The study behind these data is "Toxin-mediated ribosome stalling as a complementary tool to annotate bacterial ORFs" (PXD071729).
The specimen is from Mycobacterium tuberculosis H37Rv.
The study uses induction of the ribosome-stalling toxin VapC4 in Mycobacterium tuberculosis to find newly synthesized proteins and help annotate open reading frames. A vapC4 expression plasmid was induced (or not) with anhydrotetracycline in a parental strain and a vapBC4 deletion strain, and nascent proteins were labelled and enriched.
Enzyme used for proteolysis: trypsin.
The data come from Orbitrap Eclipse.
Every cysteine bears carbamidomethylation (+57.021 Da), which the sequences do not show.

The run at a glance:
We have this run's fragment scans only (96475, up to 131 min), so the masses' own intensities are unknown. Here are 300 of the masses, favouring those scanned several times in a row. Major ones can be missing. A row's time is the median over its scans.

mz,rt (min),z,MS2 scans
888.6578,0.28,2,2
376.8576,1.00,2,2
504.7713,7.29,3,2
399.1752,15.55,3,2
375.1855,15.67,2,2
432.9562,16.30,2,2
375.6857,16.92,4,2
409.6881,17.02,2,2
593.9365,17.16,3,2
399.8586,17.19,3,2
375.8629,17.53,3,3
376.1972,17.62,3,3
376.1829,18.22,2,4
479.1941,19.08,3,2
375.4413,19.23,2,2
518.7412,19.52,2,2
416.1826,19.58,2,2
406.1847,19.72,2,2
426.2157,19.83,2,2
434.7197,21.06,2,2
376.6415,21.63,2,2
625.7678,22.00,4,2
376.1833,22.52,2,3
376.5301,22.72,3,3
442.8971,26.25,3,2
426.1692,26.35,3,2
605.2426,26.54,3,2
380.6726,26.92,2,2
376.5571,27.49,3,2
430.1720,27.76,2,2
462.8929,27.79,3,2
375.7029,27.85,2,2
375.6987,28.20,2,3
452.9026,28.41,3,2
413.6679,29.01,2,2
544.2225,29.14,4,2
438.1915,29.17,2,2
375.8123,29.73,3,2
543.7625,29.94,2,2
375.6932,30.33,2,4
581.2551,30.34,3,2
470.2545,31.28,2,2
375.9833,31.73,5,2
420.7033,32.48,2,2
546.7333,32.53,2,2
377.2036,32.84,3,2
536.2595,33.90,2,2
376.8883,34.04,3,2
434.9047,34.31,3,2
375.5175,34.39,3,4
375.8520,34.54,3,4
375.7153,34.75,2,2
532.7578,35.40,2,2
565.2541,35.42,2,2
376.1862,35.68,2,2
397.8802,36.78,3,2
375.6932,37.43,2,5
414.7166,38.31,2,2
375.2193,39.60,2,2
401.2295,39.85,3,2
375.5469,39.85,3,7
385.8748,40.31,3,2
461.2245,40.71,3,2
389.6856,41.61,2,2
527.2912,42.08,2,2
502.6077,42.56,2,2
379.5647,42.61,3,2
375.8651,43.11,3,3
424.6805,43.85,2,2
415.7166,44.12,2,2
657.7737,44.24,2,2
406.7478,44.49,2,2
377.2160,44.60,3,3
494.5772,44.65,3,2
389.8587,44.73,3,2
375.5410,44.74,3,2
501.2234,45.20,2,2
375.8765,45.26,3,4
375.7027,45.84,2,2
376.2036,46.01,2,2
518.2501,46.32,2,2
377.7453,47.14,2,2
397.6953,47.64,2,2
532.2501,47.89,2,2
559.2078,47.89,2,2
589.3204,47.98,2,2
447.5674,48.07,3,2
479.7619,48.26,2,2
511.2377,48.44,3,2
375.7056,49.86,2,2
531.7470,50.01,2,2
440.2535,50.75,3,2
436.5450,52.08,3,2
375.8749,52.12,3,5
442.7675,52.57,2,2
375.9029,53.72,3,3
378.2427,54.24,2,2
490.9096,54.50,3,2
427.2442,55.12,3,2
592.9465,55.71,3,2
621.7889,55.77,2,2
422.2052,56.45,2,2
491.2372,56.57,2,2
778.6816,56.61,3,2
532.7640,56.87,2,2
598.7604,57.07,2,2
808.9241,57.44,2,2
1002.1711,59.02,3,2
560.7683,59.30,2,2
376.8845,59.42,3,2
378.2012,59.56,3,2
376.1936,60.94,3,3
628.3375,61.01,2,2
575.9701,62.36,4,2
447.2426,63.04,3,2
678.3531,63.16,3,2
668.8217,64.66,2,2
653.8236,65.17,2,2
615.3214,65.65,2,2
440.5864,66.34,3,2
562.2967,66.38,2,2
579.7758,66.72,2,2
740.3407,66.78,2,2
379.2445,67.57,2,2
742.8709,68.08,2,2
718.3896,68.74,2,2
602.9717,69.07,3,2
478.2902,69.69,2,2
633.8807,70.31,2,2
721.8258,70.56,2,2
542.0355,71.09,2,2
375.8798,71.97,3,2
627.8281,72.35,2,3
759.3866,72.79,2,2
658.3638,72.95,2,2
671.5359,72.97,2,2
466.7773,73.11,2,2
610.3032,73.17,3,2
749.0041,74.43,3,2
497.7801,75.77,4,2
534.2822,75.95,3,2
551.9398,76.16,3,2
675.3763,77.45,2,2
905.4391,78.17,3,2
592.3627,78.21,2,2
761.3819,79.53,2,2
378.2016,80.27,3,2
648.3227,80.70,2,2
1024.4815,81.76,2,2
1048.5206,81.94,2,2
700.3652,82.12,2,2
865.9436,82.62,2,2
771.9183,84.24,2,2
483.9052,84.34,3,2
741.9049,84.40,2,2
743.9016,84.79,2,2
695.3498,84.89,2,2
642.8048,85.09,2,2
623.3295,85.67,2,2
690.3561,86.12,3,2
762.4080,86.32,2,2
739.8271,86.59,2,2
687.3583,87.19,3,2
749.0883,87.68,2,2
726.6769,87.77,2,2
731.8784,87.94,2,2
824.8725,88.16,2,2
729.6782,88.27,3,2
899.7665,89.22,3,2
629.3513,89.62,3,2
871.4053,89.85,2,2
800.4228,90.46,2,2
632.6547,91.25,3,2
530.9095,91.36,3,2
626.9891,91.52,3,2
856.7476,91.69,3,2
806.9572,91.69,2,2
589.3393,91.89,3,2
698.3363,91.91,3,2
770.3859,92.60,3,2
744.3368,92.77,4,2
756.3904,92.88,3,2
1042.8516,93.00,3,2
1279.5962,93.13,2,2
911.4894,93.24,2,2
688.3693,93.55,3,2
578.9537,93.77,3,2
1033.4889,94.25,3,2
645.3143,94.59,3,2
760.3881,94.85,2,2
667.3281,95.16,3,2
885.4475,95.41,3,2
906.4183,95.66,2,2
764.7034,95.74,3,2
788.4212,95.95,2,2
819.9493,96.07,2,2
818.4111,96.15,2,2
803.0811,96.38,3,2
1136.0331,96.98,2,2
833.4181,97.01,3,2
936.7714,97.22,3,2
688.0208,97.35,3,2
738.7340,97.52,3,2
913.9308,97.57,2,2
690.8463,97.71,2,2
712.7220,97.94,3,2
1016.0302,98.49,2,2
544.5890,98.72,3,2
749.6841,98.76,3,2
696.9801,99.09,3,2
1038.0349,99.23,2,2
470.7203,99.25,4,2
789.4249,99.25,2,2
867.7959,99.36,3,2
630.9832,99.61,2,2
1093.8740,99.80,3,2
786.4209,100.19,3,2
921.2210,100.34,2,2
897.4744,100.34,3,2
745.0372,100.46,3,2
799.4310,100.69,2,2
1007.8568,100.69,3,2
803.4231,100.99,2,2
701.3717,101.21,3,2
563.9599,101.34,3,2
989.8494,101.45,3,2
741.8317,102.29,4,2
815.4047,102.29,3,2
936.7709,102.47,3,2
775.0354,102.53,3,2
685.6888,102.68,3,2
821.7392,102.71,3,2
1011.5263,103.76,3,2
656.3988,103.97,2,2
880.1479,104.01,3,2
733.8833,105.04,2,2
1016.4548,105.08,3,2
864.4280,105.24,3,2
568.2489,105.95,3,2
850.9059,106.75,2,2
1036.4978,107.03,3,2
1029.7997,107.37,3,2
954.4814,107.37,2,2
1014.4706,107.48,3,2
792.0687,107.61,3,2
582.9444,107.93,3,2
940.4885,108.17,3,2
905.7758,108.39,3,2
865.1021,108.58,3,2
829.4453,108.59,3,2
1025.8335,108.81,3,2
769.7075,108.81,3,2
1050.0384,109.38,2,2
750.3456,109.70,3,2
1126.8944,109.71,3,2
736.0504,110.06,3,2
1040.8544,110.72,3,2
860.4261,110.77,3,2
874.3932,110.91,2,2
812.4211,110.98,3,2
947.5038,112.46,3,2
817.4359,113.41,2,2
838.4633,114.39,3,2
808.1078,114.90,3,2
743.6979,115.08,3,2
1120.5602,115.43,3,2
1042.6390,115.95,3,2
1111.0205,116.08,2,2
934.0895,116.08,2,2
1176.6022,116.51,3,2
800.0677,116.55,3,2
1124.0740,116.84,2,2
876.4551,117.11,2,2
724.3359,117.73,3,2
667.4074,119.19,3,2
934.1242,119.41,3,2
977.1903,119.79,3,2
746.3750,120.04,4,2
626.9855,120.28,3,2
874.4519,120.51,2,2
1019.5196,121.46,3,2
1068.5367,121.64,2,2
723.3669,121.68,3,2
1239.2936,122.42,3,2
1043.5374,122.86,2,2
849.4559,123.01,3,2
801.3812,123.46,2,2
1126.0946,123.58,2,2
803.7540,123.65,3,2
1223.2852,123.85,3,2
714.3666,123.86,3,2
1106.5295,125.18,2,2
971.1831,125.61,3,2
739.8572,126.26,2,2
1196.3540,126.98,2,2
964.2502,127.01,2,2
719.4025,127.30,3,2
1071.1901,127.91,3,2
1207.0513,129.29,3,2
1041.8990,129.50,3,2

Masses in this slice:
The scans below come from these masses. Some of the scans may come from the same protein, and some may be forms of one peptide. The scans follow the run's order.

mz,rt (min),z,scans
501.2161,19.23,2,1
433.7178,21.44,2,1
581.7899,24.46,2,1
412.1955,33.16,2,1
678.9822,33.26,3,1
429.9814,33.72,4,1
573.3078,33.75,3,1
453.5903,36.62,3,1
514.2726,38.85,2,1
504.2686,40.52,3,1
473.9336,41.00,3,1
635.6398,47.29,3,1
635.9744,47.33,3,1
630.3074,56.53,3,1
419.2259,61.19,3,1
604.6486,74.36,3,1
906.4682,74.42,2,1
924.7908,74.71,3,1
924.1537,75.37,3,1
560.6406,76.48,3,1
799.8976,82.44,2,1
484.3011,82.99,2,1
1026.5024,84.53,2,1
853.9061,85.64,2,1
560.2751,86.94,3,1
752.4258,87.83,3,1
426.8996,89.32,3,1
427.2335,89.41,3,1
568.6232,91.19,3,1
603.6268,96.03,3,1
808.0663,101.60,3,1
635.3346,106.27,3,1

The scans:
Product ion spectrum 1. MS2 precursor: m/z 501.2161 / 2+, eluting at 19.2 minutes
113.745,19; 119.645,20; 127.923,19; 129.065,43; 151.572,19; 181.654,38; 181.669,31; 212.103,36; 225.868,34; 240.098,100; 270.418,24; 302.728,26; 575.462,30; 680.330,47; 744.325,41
Top candidate: EQADTYM(+15.99)K
Reliability: toss-up
Protein: F420H(2)-dependent quinone reductase Rv1558 (Rv1558, P9WP11), if the peptide is right
Labelled peaks: b2-H2O 240.10, y6 744.33

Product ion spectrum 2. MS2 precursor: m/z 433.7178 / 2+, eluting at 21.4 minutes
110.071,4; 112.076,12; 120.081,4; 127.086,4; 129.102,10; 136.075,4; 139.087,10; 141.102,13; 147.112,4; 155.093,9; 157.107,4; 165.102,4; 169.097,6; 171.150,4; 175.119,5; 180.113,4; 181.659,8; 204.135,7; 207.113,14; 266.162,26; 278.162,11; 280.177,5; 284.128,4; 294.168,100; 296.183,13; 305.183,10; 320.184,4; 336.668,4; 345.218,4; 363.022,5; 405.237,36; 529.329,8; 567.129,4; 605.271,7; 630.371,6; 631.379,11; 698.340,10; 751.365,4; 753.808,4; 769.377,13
Top candidate: PATEYTGK
Reliability: near certain
Protein: Possible iron-regulated short-chain dehydrogenase/reductase (Rv3224, O05842)
Labelled peaks: y1-H2O 129.10, imm. Y 136.08, a2 141.10, y1 147.11, b2 169.10, y2 204.14, y3 305.18, y6 698.34, y7-H2O 751.37, y7 769.38

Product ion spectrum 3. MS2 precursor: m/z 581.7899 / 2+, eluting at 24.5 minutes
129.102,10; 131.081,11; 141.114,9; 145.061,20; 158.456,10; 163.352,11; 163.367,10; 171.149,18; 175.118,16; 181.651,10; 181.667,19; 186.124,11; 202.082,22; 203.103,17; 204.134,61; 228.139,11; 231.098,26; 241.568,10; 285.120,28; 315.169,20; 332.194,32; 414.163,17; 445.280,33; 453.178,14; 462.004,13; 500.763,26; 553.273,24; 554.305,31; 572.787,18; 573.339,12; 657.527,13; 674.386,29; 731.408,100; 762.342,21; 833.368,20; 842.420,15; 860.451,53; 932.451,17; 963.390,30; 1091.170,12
Top candidate: SGGTEGTQLQGK
Reliability: near certain
Protein: F420H(2)-dependent quinone reductase Rv1558 (Rv1558, P9WP11)
Labelled peaks: y1-H2O 129.10, b2 145.06, y2-H2O 186.12, b3 202.08, internal TE-CO 203.10, y2 204.13, internal TE 231.10, b4-H2O 285.12, y3-NH3 315.17, y3 332.19, b5-H2O 414.16, y4 445.28, y10-H2O^2+ 500.76, prec-H2O^2+ 572.79, y5 573.34, y6 674.39, y7 731.41, y8 860.45

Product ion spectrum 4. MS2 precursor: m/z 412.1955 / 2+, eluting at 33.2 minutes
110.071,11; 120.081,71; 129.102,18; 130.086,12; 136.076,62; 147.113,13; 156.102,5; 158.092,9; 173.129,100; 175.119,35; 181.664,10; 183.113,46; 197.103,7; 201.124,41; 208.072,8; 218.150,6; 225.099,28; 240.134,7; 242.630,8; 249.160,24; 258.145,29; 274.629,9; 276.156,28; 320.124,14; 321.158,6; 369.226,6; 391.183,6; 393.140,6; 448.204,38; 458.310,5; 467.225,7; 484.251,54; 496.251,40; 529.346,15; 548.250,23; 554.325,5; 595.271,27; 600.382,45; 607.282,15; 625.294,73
Top candidate: EVFGDEK
Reliability: near certain
Protein: F420H(2)-dependent quinone reductase Rv1558 (Rv1558, P9WP11)
Labelled peaks: imm. F 120.08, y1-H2O 129.10, y1-NH3 130.09, y1 147.11, a2 201.12, y2-H2O 258.15, y2 276.16, internal FGD 320.12, y3 391.18, y4 448.20, y5 595.27

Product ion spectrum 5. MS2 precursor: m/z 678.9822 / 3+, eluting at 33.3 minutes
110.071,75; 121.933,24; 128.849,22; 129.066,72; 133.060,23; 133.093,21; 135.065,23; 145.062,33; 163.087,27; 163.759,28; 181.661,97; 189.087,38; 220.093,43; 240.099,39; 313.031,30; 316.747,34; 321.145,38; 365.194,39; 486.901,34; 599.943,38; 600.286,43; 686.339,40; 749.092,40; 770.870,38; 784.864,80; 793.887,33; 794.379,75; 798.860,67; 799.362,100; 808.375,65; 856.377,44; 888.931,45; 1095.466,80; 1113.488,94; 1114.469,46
Top candidate: EQTEARPADDVHAGHVTSGG selected as M+1
Reliability: likely
Protein: Medium/long-chain-fatty-acid--CoA/3-oxocholest-4-en-26-oate--CoA ligase (fadD19, P9WQ51), if the peptide is right
Labelled peaks: imm. H 110.07, internal AG 129.07, y2 133.06, internal SG 145.06, internal TS 189.09, y3 220.09, b2-H2O 240.10, y4 321.15, internal VHAG 365.19, b7-H2O 794.38, b15-H2O^2+ 798.86, b15-NH3^2+ 799.36, y18^2+ 888.93, b10-H2O 1095.47, b10 1113.49

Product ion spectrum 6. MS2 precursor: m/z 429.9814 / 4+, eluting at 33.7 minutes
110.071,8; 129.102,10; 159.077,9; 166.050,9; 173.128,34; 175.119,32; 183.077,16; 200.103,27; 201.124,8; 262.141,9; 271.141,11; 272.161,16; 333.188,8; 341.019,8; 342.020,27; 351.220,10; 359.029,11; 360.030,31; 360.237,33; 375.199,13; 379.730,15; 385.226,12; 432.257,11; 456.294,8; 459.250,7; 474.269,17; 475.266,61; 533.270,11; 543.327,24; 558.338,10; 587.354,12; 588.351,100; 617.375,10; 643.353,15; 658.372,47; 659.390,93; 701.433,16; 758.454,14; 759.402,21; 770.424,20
Top candidate: LAHHLIDQGVQKDDK
Reliability: toss-up
Protein: Medium/long-chain-fatty-acid--CoA/3-oxocholest-4-en-26-oate--CoA ligase (fadD19, P9WQ51), if the peptide is right
Labelled peaks: imm. H 110.07, y1-H2O 129.10, y2 262.14, b4 459.25
Likely interfering peptide: AQALVAER/2 at m/z 429.25, with y1 175.12, b2 200.10, b3 271.14, y3 375.20, y4 474.27, y5 587.35

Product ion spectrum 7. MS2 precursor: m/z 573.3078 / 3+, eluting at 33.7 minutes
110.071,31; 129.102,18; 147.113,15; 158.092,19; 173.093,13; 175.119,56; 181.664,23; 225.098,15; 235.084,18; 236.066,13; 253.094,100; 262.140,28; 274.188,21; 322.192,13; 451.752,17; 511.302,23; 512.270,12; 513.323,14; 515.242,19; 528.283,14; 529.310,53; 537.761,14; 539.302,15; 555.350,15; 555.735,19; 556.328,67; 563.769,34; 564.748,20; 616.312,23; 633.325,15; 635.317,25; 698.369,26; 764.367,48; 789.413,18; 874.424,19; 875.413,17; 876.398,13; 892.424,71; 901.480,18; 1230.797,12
Top candidate: LAHHLIDQGVQKDDK selected as M+1
Reliability: likely
Protein: Medium/long-chain-fatty-acid--CoA/3-oxocholest-4-en-26-oate--CoA ligase (fadD19, P9WQ51), if the peptide is right
Labelled peaks: imm. H 110.07, y1-H2O 129.10, y1 147.11, y2 262.14, b3 322.19, y5 633.33, y12^2+ 698.37, y7 789.41

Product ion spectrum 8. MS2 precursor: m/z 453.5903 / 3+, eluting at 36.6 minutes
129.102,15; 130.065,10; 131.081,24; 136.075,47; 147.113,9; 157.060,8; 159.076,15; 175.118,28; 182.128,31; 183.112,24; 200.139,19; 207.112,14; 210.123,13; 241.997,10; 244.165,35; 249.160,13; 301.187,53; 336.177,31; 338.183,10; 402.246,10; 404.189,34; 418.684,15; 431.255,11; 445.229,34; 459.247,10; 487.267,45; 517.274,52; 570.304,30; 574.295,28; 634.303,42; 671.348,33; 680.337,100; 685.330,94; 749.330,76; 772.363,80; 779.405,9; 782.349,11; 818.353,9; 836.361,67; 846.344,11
Top candidate: LAHHLIDQGVQK
Reliability: likely
Protein: Medium/long-chain-fatty-acid--CoA/3-oxocholest-4-en-26-oate--CoA ligase (fadD19, P9WQ51), if the peptide is right
Labelled peaks: y1-H2O 129.10, y1 147.11, y4 431.26, b4 459.25
Likely interfering peptide: ASDM(+15.99)WGPK/2 at m/z 454.20, with b2 159.08, y2 244.17, y3 301.19, y4 487.27, y5 634.30, y6 749.33, y7 836.36

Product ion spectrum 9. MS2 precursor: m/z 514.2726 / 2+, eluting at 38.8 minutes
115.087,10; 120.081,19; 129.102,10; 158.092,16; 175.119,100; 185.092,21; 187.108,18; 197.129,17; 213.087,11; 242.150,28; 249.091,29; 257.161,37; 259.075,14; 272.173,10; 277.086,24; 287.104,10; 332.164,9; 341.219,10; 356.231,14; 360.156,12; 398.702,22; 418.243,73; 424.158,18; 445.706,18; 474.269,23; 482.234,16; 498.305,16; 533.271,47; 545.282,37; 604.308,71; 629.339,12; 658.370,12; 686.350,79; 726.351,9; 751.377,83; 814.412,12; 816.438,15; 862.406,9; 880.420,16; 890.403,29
Top candidate: AAAANPPM(+15.99)IR
Reliability: very likely
Protein: Medium/long-chain-fatty-acid--CoA/3-oxocholest-4-en-26-oate--CoA ligase (fadD19, P9WQ51)
Labelled peaks: a2 115.09, y1-NH3 158.09, y1 175.12, y5 629.34, y6-NH3 726.35, y7 814.41

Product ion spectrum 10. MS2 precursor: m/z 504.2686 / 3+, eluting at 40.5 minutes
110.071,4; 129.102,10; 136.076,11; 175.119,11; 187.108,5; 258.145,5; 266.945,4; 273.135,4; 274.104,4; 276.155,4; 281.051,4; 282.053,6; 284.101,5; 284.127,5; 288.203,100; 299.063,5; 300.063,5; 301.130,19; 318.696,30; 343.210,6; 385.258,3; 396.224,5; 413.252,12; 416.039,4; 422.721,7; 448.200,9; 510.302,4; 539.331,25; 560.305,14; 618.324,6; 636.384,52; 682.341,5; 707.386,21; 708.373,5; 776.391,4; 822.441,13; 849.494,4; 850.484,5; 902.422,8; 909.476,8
Top candidate: KGNIPVGYYKDEK
Reliability: very likely
Protein: Medium/long-chain-fatty-acid--CoA/3-oxocholest-4-en-26-oate--CoA ligase (fadD19, P9WQ51)
Labelled peaks: y1-H2O 129.10, imm. Y 136.08, y2-H2O 258.15, y2 276.16, a4 385.26, b4-NH3 396.22, b4 413.25, b5 510.30, b11^2+ 618.32, y5 682.34, y7 902.42
Likely interfering peptide: VSDAPPVPAR/2 at m/z 504.78, with y1 175.12, b2 187.11, y3 343.21, y5 539.33, y6 636.38, y8 822.44, y9 909.48

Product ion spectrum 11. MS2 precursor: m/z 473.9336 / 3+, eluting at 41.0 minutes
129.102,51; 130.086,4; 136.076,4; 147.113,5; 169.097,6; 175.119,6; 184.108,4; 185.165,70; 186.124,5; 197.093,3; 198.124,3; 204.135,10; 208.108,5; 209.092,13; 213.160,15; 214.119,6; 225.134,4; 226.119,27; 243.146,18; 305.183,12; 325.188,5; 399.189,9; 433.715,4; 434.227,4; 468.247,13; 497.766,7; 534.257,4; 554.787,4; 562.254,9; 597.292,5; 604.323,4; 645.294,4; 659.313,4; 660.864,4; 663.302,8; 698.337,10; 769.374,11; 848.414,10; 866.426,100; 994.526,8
Compared with scan 2, the neutral mass is about 553.36 Da heavier. The peaks in common include that scan's y1, y2, y3, y6 and y7.
Top candidate: VIVNKPATEYTGK
Reliability: near certain
Protein: Possible iron-regulated short-chain dehydrogenase/reductase (Rv3224, O05842)
Labelled peaks: y1-H2O 129.10, y1-NH3 130.09, imm. Y 136.08, y1 147.11, internal PA 169.10, a2 185.17, y2-H2O 186.12, y2 204.14, b2 213.16, internal VN 214.12, internal NK 243.15, y3 305.18, internal PATE 399.19, y8^2+ 433.72, y4 468.25, y9^2+ 497.77, y10^2+ 554.79, internal PATEY 562.25, y5 597.29, y11^2+ 604.32, y12^2+ 660.86, internal PATEYT 663.30, y6 698.34, y7 769.37, y8-H2O 848.41, y8 866.43, y9 994.53

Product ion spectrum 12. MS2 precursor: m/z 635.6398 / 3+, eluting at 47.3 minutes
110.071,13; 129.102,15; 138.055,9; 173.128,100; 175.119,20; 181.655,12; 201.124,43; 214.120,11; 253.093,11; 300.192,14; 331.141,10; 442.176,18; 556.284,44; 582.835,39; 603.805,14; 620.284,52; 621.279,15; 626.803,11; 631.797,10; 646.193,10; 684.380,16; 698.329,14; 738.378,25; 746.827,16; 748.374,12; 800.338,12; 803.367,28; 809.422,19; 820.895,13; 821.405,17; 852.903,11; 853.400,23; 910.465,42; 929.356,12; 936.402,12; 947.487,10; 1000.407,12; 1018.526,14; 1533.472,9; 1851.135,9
Top candidate: TVVLDDDGNEVKPGSGM(+15.99)R
Reliability: very likely
Protein: Medium/long-chain-fatty-acid--CoA/3-oxocholest-4-en-26-oate--CoA ligase (fadD19, P9WQ51)
Labelled peaks: a2 173.13, y1 175.12, b2 201.12, b3 300.19, y6-CH4SO 556.28, y6 620.28, y12^2+ 631.80, y7-CH4SO 684.38, y14^2+ 746.83, y7 748.37, y15^2+ 803.37, y16-CH4SO^2+ 820.90, y16^2+ 852.90, y16^2+ M+1 853.40
Likely interfering peptide: AAAM(+15.99)TASAEYLR/2 at m/z 635.81, with b3 214.12, y6 738.38, y7 809.42, y8 910.47

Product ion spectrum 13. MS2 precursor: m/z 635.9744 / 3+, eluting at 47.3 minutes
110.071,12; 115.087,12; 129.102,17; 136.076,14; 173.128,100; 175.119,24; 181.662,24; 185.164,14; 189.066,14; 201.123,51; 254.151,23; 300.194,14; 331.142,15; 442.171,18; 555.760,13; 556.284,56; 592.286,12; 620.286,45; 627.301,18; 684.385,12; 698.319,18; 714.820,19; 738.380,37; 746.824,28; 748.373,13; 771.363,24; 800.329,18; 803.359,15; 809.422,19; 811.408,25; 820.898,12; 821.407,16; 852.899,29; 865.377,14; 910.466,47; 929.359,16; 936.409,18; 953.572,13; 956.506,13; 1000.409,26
Top candidate: TVVLDDDGNEVKPGSGM(+15.99)R selected as M+1
Reliability: very likely
Other possibilities: TVVLDDDGNEVKP(+15.99)GSGMR selected as M+1 [long shot]
Protein: Medium/long-chain-fatty-acid--CoA/3-oxocholest-4-en-26-oate--CoA ligase (fadD19, P9WQ51)
Labelled peaks (best match): a2 173.13, y1 175.12, b2 201.12, b3 300.19, y6-CH4SO 556.28, y6 620.29, y7-CH4SO 684.39, y14-CH4SO^2+ 714.82, y14^2+ 746.82, y7 748.37, y15-CH4SO^2+ 771.36, y15^2+ 803.36, y16-CH4SO^2+ 820.90, y16-CH4SO^2+ M+1 821.41, y16^2+ 852.90

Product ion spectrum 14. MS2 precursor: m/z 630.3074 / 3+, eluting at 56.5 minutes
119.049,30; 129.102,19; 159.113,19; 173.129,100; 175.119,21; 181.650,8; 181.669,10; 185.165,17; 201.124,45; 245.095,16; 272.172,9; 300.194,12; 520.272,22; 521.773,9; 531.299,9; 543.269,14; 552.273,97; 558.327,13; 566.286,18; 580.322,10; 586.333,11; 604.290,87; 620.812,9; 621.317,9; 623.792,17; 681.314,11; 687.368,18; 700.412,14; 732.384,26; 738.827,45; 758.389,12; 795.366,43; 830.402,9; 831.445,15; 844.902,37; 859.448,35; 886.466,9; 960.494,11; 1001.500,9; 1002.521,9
Compared with scan 12, this peptide measures about 16.00 Da lighter. Shared peaks include scan 12's b2, b3 and y1. Shifted by that mass, divided by the ion's charge: that scan's y6 to 604.29, y7 to 732.38, y12^2+ to 623.79, y14^2+ to 738.83, y15^2+ to 795.37.
Top candidate: TVVLDDDGNEVKPGSGMR
Reliability: near certain
Protein: Medium/long-chain-fatty-acid--CoA/3-oxocholest-4-en-26-oate--CoA ligase (fadD19, P9WQ51)
Labelled peaks: a2 173.13, y1 175.12, b2 201.12, b3 300.19, y11^2+ 566.29, y6 604.29, y12^2+ 623.79, y13^2+ 681.31, y7 732.38, y14^2+ 738.83, y15^2+ 795.37, y8 831.45, y16^2+ 844.90, y9 960.49

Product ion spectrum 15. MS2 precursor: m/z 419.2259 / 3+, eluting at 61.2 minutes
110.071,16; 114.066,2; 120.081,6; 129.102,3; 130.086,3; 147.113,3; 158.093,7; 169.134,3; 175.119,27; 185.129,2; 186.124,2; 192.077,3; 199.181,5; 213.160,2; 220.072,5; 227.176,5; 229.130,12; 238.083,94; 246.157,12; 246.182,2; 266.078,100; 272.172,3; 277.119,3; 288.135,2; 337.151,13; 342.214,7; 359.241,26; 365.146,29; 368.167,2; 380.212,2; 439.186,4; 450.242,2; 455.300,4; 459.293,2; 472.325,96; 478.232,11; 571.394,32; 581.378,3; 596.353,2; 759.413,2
Top candidate: NPVWYHNVVK
Reliability: very likely
Protein: F420H(2)-dependent quinone reductase Rv1558 (Rv1558, P9WP11)
Labelled peaks: imm. H 110.07, y1-H2O 129.10, y1-NH3 130.09, y1 147.11, y2 246.18, y6^2+ 380.21, y4 459.29, y5 596.35, y6 759.41

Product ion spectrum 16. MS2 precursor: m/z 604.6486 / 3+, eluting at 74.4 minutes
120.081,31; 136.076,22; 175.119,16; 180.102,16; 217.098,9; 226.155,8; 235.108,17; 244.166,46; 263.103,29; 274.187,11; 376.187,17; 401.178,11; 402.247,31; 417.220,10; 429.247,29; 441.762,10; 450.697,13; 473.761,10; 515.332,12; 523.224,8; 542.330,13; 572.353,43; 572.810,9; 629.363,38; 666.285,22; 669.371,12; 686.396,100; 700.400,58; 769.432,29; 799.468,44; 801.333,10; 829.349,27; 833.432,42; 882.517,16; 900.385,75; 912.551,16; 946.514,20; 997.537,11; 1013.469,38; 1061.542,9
Top candidate: VEHDGQYAIVASLGGAPK
Reliability: near certain
Protein: F420H(2)-dependent quinone reductase Rv1558 (Rv1558, P9WP11)
Labelled peaks: imm. Y 136.08, y2-H2O 226.16, internal YA 235.11, y2 244.17, y5 429.25, b8^2+ 450.70, y6 542.33, y7 629.36, b6 666.29, y8 700.40, y9 799.47, b7 829.35, b8 900.39, y10 912.55, b9 1013.47
Likely interfering peptide: FDLM(+15.99)NGIQVR/2 at m/z 604.81, with y1 175.12, b2 263.10, y2 274.19, b3 376.19, y3 402.25, y4 515.33, b4 523.22, y5 572.35, y6 686.40, y7 833.43, y8 946.51, y9 1061.54

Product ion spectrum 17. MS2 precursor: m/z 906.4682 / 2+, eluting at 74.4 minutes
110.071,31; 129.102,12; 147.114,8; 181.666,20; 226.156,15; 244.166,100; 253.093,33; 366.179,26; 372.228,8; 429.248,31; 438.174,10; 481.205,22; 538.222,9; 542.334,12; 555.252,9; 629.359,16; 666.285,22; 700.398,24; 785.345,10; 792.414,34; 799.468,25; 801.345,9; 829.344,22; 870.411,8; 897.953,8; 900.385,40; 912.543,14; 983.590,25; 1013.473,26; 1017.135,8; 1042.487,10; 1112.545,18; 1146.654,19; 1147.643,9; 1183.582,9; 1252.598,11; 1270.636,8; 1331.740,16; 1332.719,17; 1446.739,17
Same neutral mass as scan 16, in a different charge state and at about the same time. The peaks in common include scan 16's b9, y2, y5, y6, y7, y8, y9 and y10.
Top candidate: VEHDGQYAIVASLGGAPK
Reliability: near certain
Protein: F420H(2)-dependent quinone reductase Rv1558 (Rv1558, P9WP11)
Labelled peaks: imm. H 110.07, y1-H2O 129.10, y1 147.11, y2-H2O 226.16, y2 244.17, internal HD 253.09, b3 366.18, y4 372.23, y5 429.25, internal HDGQ 438.17, b4 481.21, b5 538.22, y6 542.33, y7 629.36, b6 666.29, y8 700.40, y16^2+ 792.41, y9 799.47, b7 829.34, prec-NH3^2+ 897.95, b8 900.39, y10 912.54, y11 983.59, b9 1013.47, b10 1112.55, y12 1146.65, b11 1183.58, b12-H2O 1252.60, y14 1331.74, y15 1446.74

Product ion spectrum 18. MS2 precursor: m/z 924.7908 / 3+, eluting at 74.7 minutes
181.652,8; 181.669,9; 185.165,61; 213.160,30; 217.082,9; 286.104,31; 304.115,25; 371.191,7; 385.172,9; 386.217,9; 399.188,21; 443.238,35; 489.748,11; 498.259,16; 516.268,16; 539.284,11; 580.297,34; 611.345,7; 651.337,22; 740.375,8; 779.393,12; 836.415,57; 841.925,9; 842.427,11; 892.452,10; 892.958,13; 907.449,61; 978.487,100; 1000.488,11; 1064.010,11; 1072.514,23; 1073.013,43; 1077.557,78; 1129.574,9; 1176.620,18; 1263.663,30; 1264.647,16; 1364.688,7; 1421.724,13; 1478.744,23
Top candidate: VITDSIGSSETGFGGTSVVAAGQAHGGGPR
Reliability: near certain
Protein: Medium/long-chain-fatty-acid--CoA/3-oxocholest-4-en-26-oate--CoA ligase (fadD19, P9WQ51)
Labelled peaks: a2 185.17, b2 213.16, internal TD 217.08, internal TDS-H2O 286.10, internal TDS 304.12, y4 386.22, y5 443.24, y11^2+ 489.75, b5-H2O 498.26, b5 516.27, y12^2+ 539.28, y6 580.30, b6-H2O 611.35, y7 651.34, y8 779.39, y9 836.42, y19^2+ 841.93, b9-H2O 842.43, y20^2+ 892.45, y20^2+ M+1 892.96, y10 907.45, y11 978.49, y22^2+ 1000.49, y24-NH3^2+ 1064.01, y24^2+ 1072.51, y24^2+ M+1 1073.01, y12 1077.56, y13 1176.62, y14 1263.66, y16 1421.72, y17 1478.74

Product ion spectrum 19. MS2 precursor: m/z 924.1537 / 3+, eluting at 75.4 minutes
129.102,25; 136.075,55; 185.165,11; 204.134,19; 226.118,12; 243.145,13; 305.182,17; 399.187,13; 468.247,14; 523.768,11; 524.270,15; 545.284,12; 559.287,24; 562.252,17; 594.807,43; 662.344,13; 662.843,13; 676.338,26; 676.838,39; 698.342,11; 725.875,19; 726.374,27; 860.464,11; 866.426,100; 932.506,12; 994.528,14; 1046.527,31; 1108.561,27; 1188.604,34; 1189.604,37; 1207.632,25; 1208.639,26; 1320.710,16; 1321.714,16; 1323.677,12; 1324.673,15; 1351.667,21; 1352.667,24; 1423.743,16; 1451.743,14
Against scan 11, the neutral mass is about 1350.66 Da heavier. Shared peaks include that scan's y2, y3, y4, y6, y8 and y9.
Top candidate: SRKPEVYADAAYVIVNKPATEYTGK
Reliability: near certain
Protein: Possible iron-regulated short-chain dehydrogenase/reductase (Rv3224, O05842)
Labelled peaks: y1-H2O 129.10, imm. Y 136.08, y2 204.13, internal NK 243.15, y3 305.18, internal PATE 399.19, y4 468.25, b9^2+ 523.77, b10^2+ 559.29, internal PATEY 562.25, b11^2+ 594.81, b12^2+ 676.34, b12^2+ M+1 676.84, y6 698.34, b13^2+ 725.88, b13^2+ M+1 726.37, b7 860.46, y8 866.43, y9 994.53, b9 1046.53, y10 1108.56, b11 1188.60, b11 M+1 1189.60, y11 1207.63, y11 M+1 1208.64, y12 1320.71, y12 M+1 1321.71, a12 1323.68, a12 M+1 1324.67, b12 1351.67, b12 M+1 1352.67

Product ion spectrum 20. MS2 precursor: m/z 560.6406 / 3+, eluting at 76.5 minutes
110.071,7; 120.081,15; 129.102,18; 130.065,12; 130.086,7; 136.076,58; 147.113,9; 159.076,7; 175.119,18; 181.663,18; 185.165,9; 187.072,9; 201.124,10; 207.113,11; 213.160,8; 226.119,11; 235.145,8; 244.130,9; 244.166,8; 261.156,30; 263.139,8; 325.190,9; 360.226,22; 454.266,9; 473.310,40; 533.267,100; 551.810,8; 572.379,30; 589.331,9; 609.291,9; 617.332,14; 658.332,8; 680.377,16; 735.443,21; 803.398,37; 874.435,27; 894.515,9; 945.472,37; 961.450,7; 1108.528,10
Top candidate: KPEVYADAAYVIVNK
Reliability: near certain
Protein: Possible iron-regulated short-chain dehydrogenase/reductase (Rv3224, O05842)
Labelled peaks: y1-H2O 129.10, y1-NH3 130.09, imm. Y 136.08, y1 147.11, internal AD-CO 159.08, internal VI-CO 185.17, internal AD 187.07, internal VI 213.16, internal VY-CO 235.15, y2-NH3 244.13, y2 261.16, internal VY 263.14, y3 360.23, b4 454.27, y4 473.31, y5 572.38, b5 617.33, y6 735.44, b7 803.40, b8 874.44, b9 945.47, b10 1108.53

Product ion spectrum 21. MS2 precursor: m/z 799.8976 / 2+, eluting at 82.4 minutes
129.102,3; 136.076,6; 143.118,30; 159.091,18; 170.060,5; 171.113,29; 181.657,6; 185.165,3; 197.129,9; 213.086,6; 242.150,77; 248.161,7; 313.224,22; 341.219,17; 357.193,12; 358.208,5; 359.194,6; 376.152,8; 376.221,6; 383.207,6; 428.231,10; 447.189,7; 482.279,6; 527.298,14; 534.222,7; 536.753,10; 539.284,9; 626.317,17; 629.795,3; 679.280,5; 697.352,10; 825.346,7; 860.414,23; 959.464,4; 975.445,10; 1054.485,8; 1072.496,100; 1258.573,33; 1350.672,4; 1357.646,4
Top candidate: AVAVWPDYASYQTK
Reliability: near certain
Protein: F420H(2)-dependent quinone reductase Rv1558 (Rv1558, P9WP11)
Labelled peaks: y1-H2O 129.10, imm. Y 136.08, a2 143.12, imm. W 159.09, b2 171.11, internal PD 213.09, b3 242.15, y2 248.16, a4 313.22, b4 341.22, internal AVW 357.19, y3-H2O 358.21, y3-NH3 359.19, internal PDY 376.15, y3 376.22, internal VWP 383.21, internal PDYA 447.19, b5 527.30, internal PDYAS 534.22, y9^2+ 536.75, y4 539.28, y5 626.32, y10^2+ 629.80, y6 697.35, y7 860.41, y8 975.45, y9-H2O 1054.49, y9 1072.50, y10 1258.57, y11 1357.65

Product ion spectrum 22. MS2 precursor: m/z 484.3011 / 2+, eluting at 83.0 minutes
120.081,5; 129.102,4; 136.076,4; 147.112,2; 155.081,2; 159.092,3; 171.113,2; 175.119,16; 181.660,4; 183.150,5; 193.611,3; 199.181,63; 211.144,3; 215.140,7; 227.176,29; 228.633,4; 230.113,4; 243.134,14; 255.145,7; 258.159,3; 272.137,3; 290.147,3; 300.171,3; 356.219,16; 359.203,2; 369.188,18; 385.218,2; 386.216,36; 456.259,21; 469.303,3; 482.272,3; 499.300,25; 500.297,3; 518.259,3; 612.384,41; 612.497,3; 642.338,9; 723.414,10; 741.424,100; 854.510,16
Top candidate: LLELLPNR
Reliability: near certain
Protein: Medium/long-chain-fatty-acid--CoA/3-oxocholest-4-en-26-oate--CoA ligase (fadD19, P9WQ51)
Labelled peaks: y1 175.12, internal LP-CO 183.15, a2 199.18, internal LP 211.14, internal LE-CO 215.14, b2 227.18, internal LE 243.13, y2-NH3 272.14, b3 356.22, y3-NH3 369.19, y3 386.22, b4 469.30, y4-NH3 482.27, y4 499.30, y5 612.38, y6-H2O 723.41, y6 741.42, y7 854.51

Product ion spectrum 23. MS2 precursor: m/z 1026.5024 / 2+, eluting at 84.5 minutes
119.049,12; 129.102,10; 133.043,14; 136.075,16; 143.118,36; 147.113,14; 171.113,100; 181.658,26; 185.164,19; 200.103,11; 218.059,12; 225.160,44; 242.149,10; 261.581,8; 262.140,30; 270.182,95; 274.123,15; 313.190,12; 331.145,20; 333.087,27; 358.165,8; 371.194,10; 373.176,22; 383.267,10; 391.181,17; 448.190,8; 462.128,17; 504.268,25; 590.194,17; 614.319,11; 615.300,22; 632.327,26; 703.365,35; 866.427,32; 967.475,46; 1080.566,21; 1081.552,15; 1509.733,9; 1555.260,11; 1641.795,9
Top candidate: VAVICGDEQLTYAQLEDK
Reliability: near certain
Protein: Medium/long-chain-fatty-acid--CoA/3-oxocholest-4-en-26-oate--CoA ligase (fadD19, P9WQ51)
Labelled peaks: y1-H2O 129.10, imm. C(cam) 133.04, imm. Y 136.08, a2 143.12, y1 147.11, b2 171.11, internal AQ 200.10, internal CG 218.06, internal QL 242.15, y2 262.14, b3 270.18, internal IC 274.12, internal AQL 313.19, internal ICG 331.15, internal CGD 333.09, internal EQL 371.19, y3-H2O 373.18, b4 383.27, y3 391.18, internal CGDE 462.13, y4 504.27, y5-H2O 614.32, y5-NH3 615.30, y5 632.33, y6 703.37, y7 866.43, y8 967.48, y9 1080.57

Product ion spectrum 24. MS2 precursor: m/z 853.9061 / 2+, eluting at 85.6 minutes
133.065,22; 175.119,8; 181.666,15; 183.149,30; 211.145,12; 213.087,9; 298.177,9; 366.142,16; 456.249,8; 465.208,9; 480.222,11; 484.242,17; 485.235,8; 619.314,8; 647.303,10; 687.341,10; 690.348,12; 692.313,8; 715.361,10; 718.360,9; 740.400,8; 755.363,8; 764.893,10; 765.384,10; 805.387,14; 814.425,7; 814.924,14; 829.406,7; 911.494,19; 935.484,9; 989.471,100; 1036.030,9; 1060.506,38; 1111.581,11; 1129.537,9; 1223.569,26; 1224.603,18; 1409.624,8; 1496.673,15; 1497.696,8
Top candidate: PLSGEYAPSPLDW(+31.99)SR
Reliability: very likely
Protein: F420H(2)-dependent quinone reductase Rv1558 (Rv1558, P9WP11)
Labelled peaks: y1 175.12, a2 183.15, b2 211.15, b3 298.18, a5 456.25, y3 480.22, b5 484.24, a6 619.31, b6 647.30, y6 805.39, y8 989.47, y9 1060.51, y10 1223.57, y13 1496.67

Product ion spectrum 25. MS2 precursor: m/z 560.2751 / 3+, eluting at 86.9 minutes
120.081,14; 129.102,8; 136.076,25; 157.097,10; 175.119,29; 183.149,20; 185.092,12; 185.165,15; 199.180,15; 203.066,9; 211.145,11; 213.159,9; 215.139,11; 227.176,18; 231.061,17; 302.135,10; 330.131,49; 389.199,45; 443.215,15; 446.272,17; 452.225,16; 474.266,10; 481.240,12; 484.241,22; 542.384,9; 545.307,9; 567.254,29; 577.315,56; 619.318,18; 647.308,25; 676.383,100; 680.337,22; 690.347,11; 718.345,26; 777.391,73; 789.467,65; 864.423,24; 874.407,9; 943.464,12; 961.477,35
Relative to scan 24, this peptide measures about 27.99 Da lighter. Recurring here: that scan's b2, b5, b6 and y1. Shifted by that mass: that scan's y3 to 452.23, y6 to 777.39, y8 to 961.48.
Top candidate: PLSGEYAPSPLDW(+3.99)SR
Reliability: very likely
Protein: F420H(2)-dependent quinone reductase Rv1558 (Rv1558, P9WP11)
Labelled peaks: imm. Y 136.08, internal PS-CO 157.10, y1 175.12, a2 183.15, internal PS 185.09, b2 211.15, y6^2+ 389.20, y3 452.23, y8^2+ 481.24, b5 484.24, y4 567.25, b6 647.31, y5 680.34, a7 690.35, b7 718.35, y6 777.39, y7 864.42, y8-H2O 943.46, y8 961.48

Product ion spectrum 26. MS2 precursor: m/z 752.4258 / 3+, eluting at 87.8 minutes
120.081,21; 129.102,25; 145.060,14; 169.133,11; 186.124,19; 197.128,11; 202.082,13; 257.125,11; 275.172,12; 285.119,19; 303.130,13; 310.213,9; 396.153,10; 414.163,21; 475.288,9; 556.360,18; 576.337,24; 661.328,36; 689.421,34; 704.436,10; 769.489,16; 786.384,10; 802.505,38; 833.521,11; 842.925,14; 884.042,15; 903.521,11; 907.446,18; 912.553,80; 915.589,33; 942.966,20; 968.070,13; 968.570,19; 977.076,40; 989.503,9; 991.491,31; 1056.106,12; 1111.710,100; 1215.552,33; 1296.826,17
Relative to scan 3, this peptide measures about 1092.69 Da heavier. The peaks in common include scan 3's b2 and b3. Moved by the same mass: scan 3's y2 to 1296.83 (y13 here).
Top candidate: SGGTEGTQLQGKPVILLTTVGAK
Reliability: near certain
Protein: F420H(2)-dependent quinone reductase Rv1558 (Rv1558, P9WP11)
Labelled peaks: y1-H2O 129.10, b2 145.06, internal PV-CO 169.13, internal GK 186.12, internal PV 197.13, b3 202.08, y3 275.17, b4-H2O 285.12, b4 303.13, internal PVI 310.21, b5-H2O 414.16, y5 475.29, y11^2+ 556.36, y6 576.34, y7 689.42, y14-NH3^2+ 704.44, y15^2+ 769.49, y8 802.51, y16^2+ 833.52, y17^2+ 884.04, y18^2+ 912.55, y9 915.59, y19-H2O^2+ 968.07, y19-H2O^2+ M+1 968.57, y19^2+ 977.08, y21^2+ 1056.11, y11 1111.71, y13 1296.83

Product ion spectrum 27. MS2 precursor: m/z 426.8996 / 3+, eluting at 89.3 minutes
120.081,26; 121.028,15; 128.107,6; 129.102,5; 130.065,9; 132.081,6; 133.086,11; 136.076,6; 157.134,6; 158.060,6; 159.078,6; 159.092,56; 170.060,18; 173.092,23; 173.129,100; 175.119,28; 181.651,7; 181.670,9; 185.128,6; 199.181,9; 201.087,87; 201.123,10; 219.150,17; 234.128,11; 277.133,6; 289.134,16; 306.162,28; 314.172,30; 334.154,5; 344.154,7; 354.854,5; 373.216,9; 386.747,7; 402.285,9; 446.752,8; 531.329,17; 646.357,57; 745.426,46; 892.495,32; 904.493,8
Top candidate: SLWFVDEVKR
Reliability: near certain
Protein: Medium/long-chain-fatty-acid--CoA/3-oxocholest-4-en-26-oate--CoA ligase (fadD19, P9WQ51)
Labelled peaks: imm. F 120.08, imm. W 159.09, a2 173.13, y1 175.12, b2 201.12, y6^2+ 373.22, y3 402.29, y7^2+ 446.75, y4 531.33, y5 646.36, y6 745.43, y7 892.50

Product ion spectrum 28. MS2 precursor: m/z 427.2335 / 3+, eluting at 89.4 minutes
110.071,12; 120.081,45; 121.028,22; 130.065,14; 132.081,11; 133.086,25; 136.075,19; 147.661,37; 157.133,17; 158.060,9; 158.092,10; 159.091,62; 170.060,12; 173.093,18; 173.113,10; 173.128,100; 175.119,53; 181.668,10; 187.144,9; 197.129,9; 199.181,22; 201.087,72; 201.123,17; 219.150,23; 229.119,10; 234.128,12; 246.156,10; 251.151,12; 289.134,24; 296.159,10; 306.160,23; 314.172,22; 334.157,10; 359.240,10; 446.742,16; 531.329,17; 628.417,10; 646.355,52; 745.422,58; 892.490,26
Top candidate: SLWFVDEVKR selected as M+1
Reliability: near certain
Protein: Medium/long-chain-fatty-acid--CoA/3-oxocholest-4-en-26-oate--CoA ligase (fadD19, P9WQ51)
Labelled peaks: imm. F 120.08, y1-NH3 158.09, imm. W 159.09, a2 173.13, y1 175.12, b2 201.12, internal EV 229.12, internal WF-CO 306.16, internal WF 334.16, y7^2+ 446.74, y4 531.33, y5 646.36, y6 745.42, y7 892.49

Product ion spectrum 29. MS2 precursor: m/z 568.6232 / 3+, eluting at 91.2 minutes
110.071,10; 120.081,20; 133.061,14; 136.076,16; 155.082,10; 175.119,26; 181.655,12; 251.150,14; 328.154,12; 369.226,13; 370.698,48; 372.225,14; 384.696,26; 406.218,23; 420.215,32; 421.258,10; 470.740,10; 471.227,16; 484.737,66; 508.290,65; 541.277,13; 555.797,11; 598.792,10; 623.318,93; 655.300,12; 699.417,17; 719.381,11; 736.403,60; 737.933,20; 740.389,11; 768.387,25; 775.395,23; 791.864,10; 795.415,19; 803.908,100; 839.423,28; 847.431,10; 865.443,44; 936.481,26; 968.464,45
Top candidate: PGCRPSLAELDSFVR
Reliability: near certain
Protein: Medium/long-chain-fatty-acid--CoA/3-oxocholest-4-en-26-oate--CoA ligase (fadD19, P9WQ51)
Labelled peaks: imm. F 120.08, b2 155.08, y1 175.12, b6^2+ 328.15, b7^2+ 384.70, b8^2+ 420.22, y3 421.26, b9^2+ 484.74, y4 508.29, b10^2+ 541.28, b11^2+ 598.79, y5 623.32, b6 655.30, y6-NH3 719.38, y6 736.40, a7 740.39, b7 768.39, y13^2+ 775.40, y14^2+ 803.91, b8 839.42, y7-H2O 847.43, y7 865.44, y8 936.48, b9 968.46

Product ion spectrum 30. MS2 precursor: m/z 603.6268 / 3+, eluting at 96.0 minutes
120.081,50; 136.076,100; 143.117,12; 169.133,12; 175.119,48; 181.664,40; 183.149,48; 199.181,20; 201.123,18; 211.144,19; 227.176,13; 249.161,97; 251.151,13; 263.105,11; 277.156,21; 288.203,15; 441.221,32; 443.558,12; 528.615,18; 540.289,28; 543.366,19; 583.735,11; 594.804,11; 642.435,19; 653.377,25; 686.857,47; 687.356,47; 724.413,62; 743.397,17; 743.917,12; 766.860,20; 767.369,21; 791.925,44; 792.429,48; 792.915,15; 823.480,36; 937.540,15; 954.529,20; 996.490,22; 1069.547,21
Top candidate: YLFDNSDMVALVHER
Reliability: near certain
Protein: Medium/long-chain-fatty-acid--CoA/3-oxocholest-4-en-26-oate--CoA ligase (fadD19, P9WQ51)
Labelled peaks: imm. F 120.08, imm. Y 136.08, y1 175.12, a2 249.16, internal FD 263.11, b2 277.16, y3 441.22, y4 540.29, y5 653.38, y6 724.41, y13^2+ 766.86, y7 823.48, y8 954.53, y9 1069.55

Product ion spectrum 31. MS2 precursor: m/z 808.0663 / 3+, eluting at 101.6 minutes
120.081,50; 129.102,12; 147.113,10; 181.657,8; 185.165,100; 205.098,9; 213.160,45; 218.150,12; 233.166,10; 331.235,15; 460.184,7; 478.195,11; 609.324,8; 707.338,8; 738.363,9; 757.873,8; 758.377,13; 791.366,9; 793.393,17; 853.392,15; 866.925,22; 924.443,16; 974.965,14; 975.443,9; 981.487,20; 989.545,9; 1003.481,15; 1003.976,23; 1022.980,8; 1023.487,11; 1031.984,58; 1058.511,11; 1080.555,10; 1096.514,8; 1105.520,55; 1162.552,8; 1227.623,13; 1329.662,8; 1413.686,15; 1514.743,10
Top candidate: VLFGGTDFATGEFVKDEYDLAK
Reliability: near certain
Protein: Medium/long-chain-fatty-acid--CoA/3-oxocholest-4-en-26-oate--CoA ligase (fadD19, P9WQ51)
Labelled peaks: imm. F 120.08, y1-H2O 129.10, y1 147.11, a2 185.17, internal FG 205.10, b2 213.16, y2 218.15, y3 331.24, y5 609.32, y12^2+ 707.34, y6 738.36, y13^2+ 757.87, y13^2+ M+1 758.38, y14^2+ 793.39, y7 853.39, y15^2+ 866.93, y16^2+ 924.44, y17^2+ 974.97, y8 981.49, y18^2+ 1003.48, y18^2+ M+1 1003.98, y19-H2O^2+ 1022.98, y19-NH3^2+ 1023.49, y19^2+ 1031.98, y9 1080.56, y20-H2O^2+ 1096.51, y20^2+ 1105.52, y10 1227.62, y12 1413.69, y13 1514.74

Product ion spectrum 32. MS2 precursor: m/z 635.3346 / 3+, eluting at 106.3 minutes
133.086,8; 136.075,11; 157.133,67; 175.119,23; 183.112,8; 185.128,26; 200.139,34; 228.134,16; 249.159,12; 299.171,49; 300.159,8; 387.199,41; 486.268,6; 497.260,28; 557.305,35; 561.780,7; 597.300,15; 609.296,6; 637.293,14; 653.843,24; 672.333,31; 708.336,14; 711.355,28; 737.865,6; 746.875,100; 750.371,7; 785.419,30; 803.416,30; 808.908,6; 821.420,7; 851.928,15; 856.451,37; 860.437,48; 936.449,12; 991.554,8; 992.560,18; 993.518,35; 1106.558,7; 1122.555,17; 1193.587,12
Top candidate: ALNIADLAEHAIDAVPDR
Reliability: near certain
Protein: Medium/long-chain-fatty-acid--CoA/3-oxocholest-4-en-26-oate--CoA ligase (fadD19, P9WQ51)
Labelled peaks: a2 157.13, y1 175.12, b2 185.13, internal LN-CO 200.14, internal LN 228.13, b3 299.17, y3 387.20, y4 486.27, y9^2+ 497.26, y5 557.31, y10^2+ 561.78, y11^2+ 597.30, y12^2+ 653.84, y6 672.33, y13^2+ 711.36, y14-H2O^2+ 737.87, y14^2+ 746.88, y7 785.42, y15^2+ 803.42, y16-NH3^2+ 851.93, y8 856.45, y16^2+ 860.44, y9 993.52, y10 1122.56, y11 1193.59

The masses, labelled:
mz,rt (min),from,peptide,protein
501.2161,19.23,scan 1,EQADTYM(+15.99)K (uncertain),"Rv1558, if the peptide is right"
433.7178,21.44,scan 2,PATEYTGK,Possible iron-regulated short-chain dehydrogenase/reductase (O05842)
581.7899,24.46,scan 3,SGGTEGTQLQGK,Rv1558
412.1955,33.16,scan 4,EVFGDEK,Rv1558
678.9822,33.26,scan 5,EQTEARPADDVHAGHVTSGG selected as M+1 (uncertain),"fadD19, if the peptide is right"
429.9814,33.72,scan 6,LAHHLIDQGVQKDDK (uncertain),"fadD19, if the peptide is right"
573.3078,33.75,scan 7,LAHHLIDQGVQKDDK selected as M+1 (uncertain),"fadD19, if the peptide is right"
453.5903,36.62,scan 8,LAHHLIDQGVQK (uncertain),"fadD19, if the peptide is right"
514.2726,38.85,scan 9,AAAANPPM(+15.99)IR,fadD19
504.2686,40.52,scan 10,KGNIPVGYYKDEK,fadD19
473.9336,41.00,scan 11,VIVNKPATEYTGK,Possible iron-regulated short-chain dehydrogenase/reductase (O05842)
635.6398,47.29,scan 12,TVVLDDDGNEVKPGSGM(+15.99)R,fadD19
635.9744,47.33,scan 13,TVVLDDDGNEVKPGSGM(+15.99)R selected as M+1 (site uncertain),fadD19
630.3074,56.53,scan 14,TVVLDDDGNEVKPGSGMR,fadD19
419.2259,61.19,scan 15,NPVWYHNVVK,Rv1558
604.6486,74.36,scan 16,VEHDGQYAIVASLGGAPK,Rv1558
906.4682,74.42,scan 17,VEHDGQYAIVASLGGAPK,Rv1558
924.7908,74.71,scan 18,VITDSIGSSETGFGGTSVVAAGQAHGGGPR,fadD19
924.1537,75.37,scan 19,SRKPEVYADAAYVIVNKPATEYTGK,Possible iron-regulated short-chain dehydrogenase/reductase (O05842)
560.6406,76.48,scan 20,KPEVYADAAYVIVNK,Possible iron-regulated short-chain dehydrogenase/reductase (O05842)
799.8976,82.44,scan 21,AVAVWPDYASYQTK,Rv1558
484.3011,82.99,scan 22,LLELLPNR,fadD19
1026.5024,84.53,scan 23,VAVICGDEQLTYAQLEDK,fadD19
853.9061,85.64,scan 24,PLSGEYAPSPLDW(+31.99)SR,Rv1558
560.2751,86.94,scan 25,PLSGEYAPSPLDW(+3.99)SR,Rv1558
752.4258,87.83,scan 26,SGGTEGTQLQGKPVILLTTVGAK,Rv1558
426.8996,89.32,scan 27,SLWFVDEVKR,fadD19
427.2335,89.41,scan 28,SLWFVDEVKR selected as M+1,fadD19
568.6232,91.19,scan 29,PGCRPSLAELDSFVR,fadD19
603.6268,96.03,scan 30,YLFDNSDMVALVHER,fadD19
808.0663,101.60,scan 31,VLFGGTDFATGEFVKDEYDLAK,fadD19
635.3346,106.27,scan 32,ALNIADLAEHAIDAVPDR,fadD19

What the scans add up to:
- Scans 2, 11, 19 and 20: 4 peptides of Possible iron-regulated short-chain dehydrogenase/reductase (Rv3224, O05842). These scans cover residues 214-238 of its 282 residues.
- Scans 3, 4, 15, 16, 17, 21, 24, 25 and 26: 7 peptides of F420H(2)-dependent quinone reductase Rv1558 (Rv1558, P9WP11). These scans cover residues 2-16, 25-47, 59-86, 105-111 and 118-131 of its 148 residues. Scan 1 may belong here too.
- Scans 9, 10, 12, 13, 14, 18, 22, 23, 27, 28, 29, 30, 31 and 32: 11 peptides of Medium/long-chain-fatty-acid--CoA/3-oxocholest-4-en-26-oate--CoA ligase (fadD19, P9WQ51). These scans cover residues 4-39, 96-110, 194-225, 317-354, 361-378, 384-396, 482-496 and 507-516 of its 548 residues. Scans 5, 6, 7 and 8 may belong here too.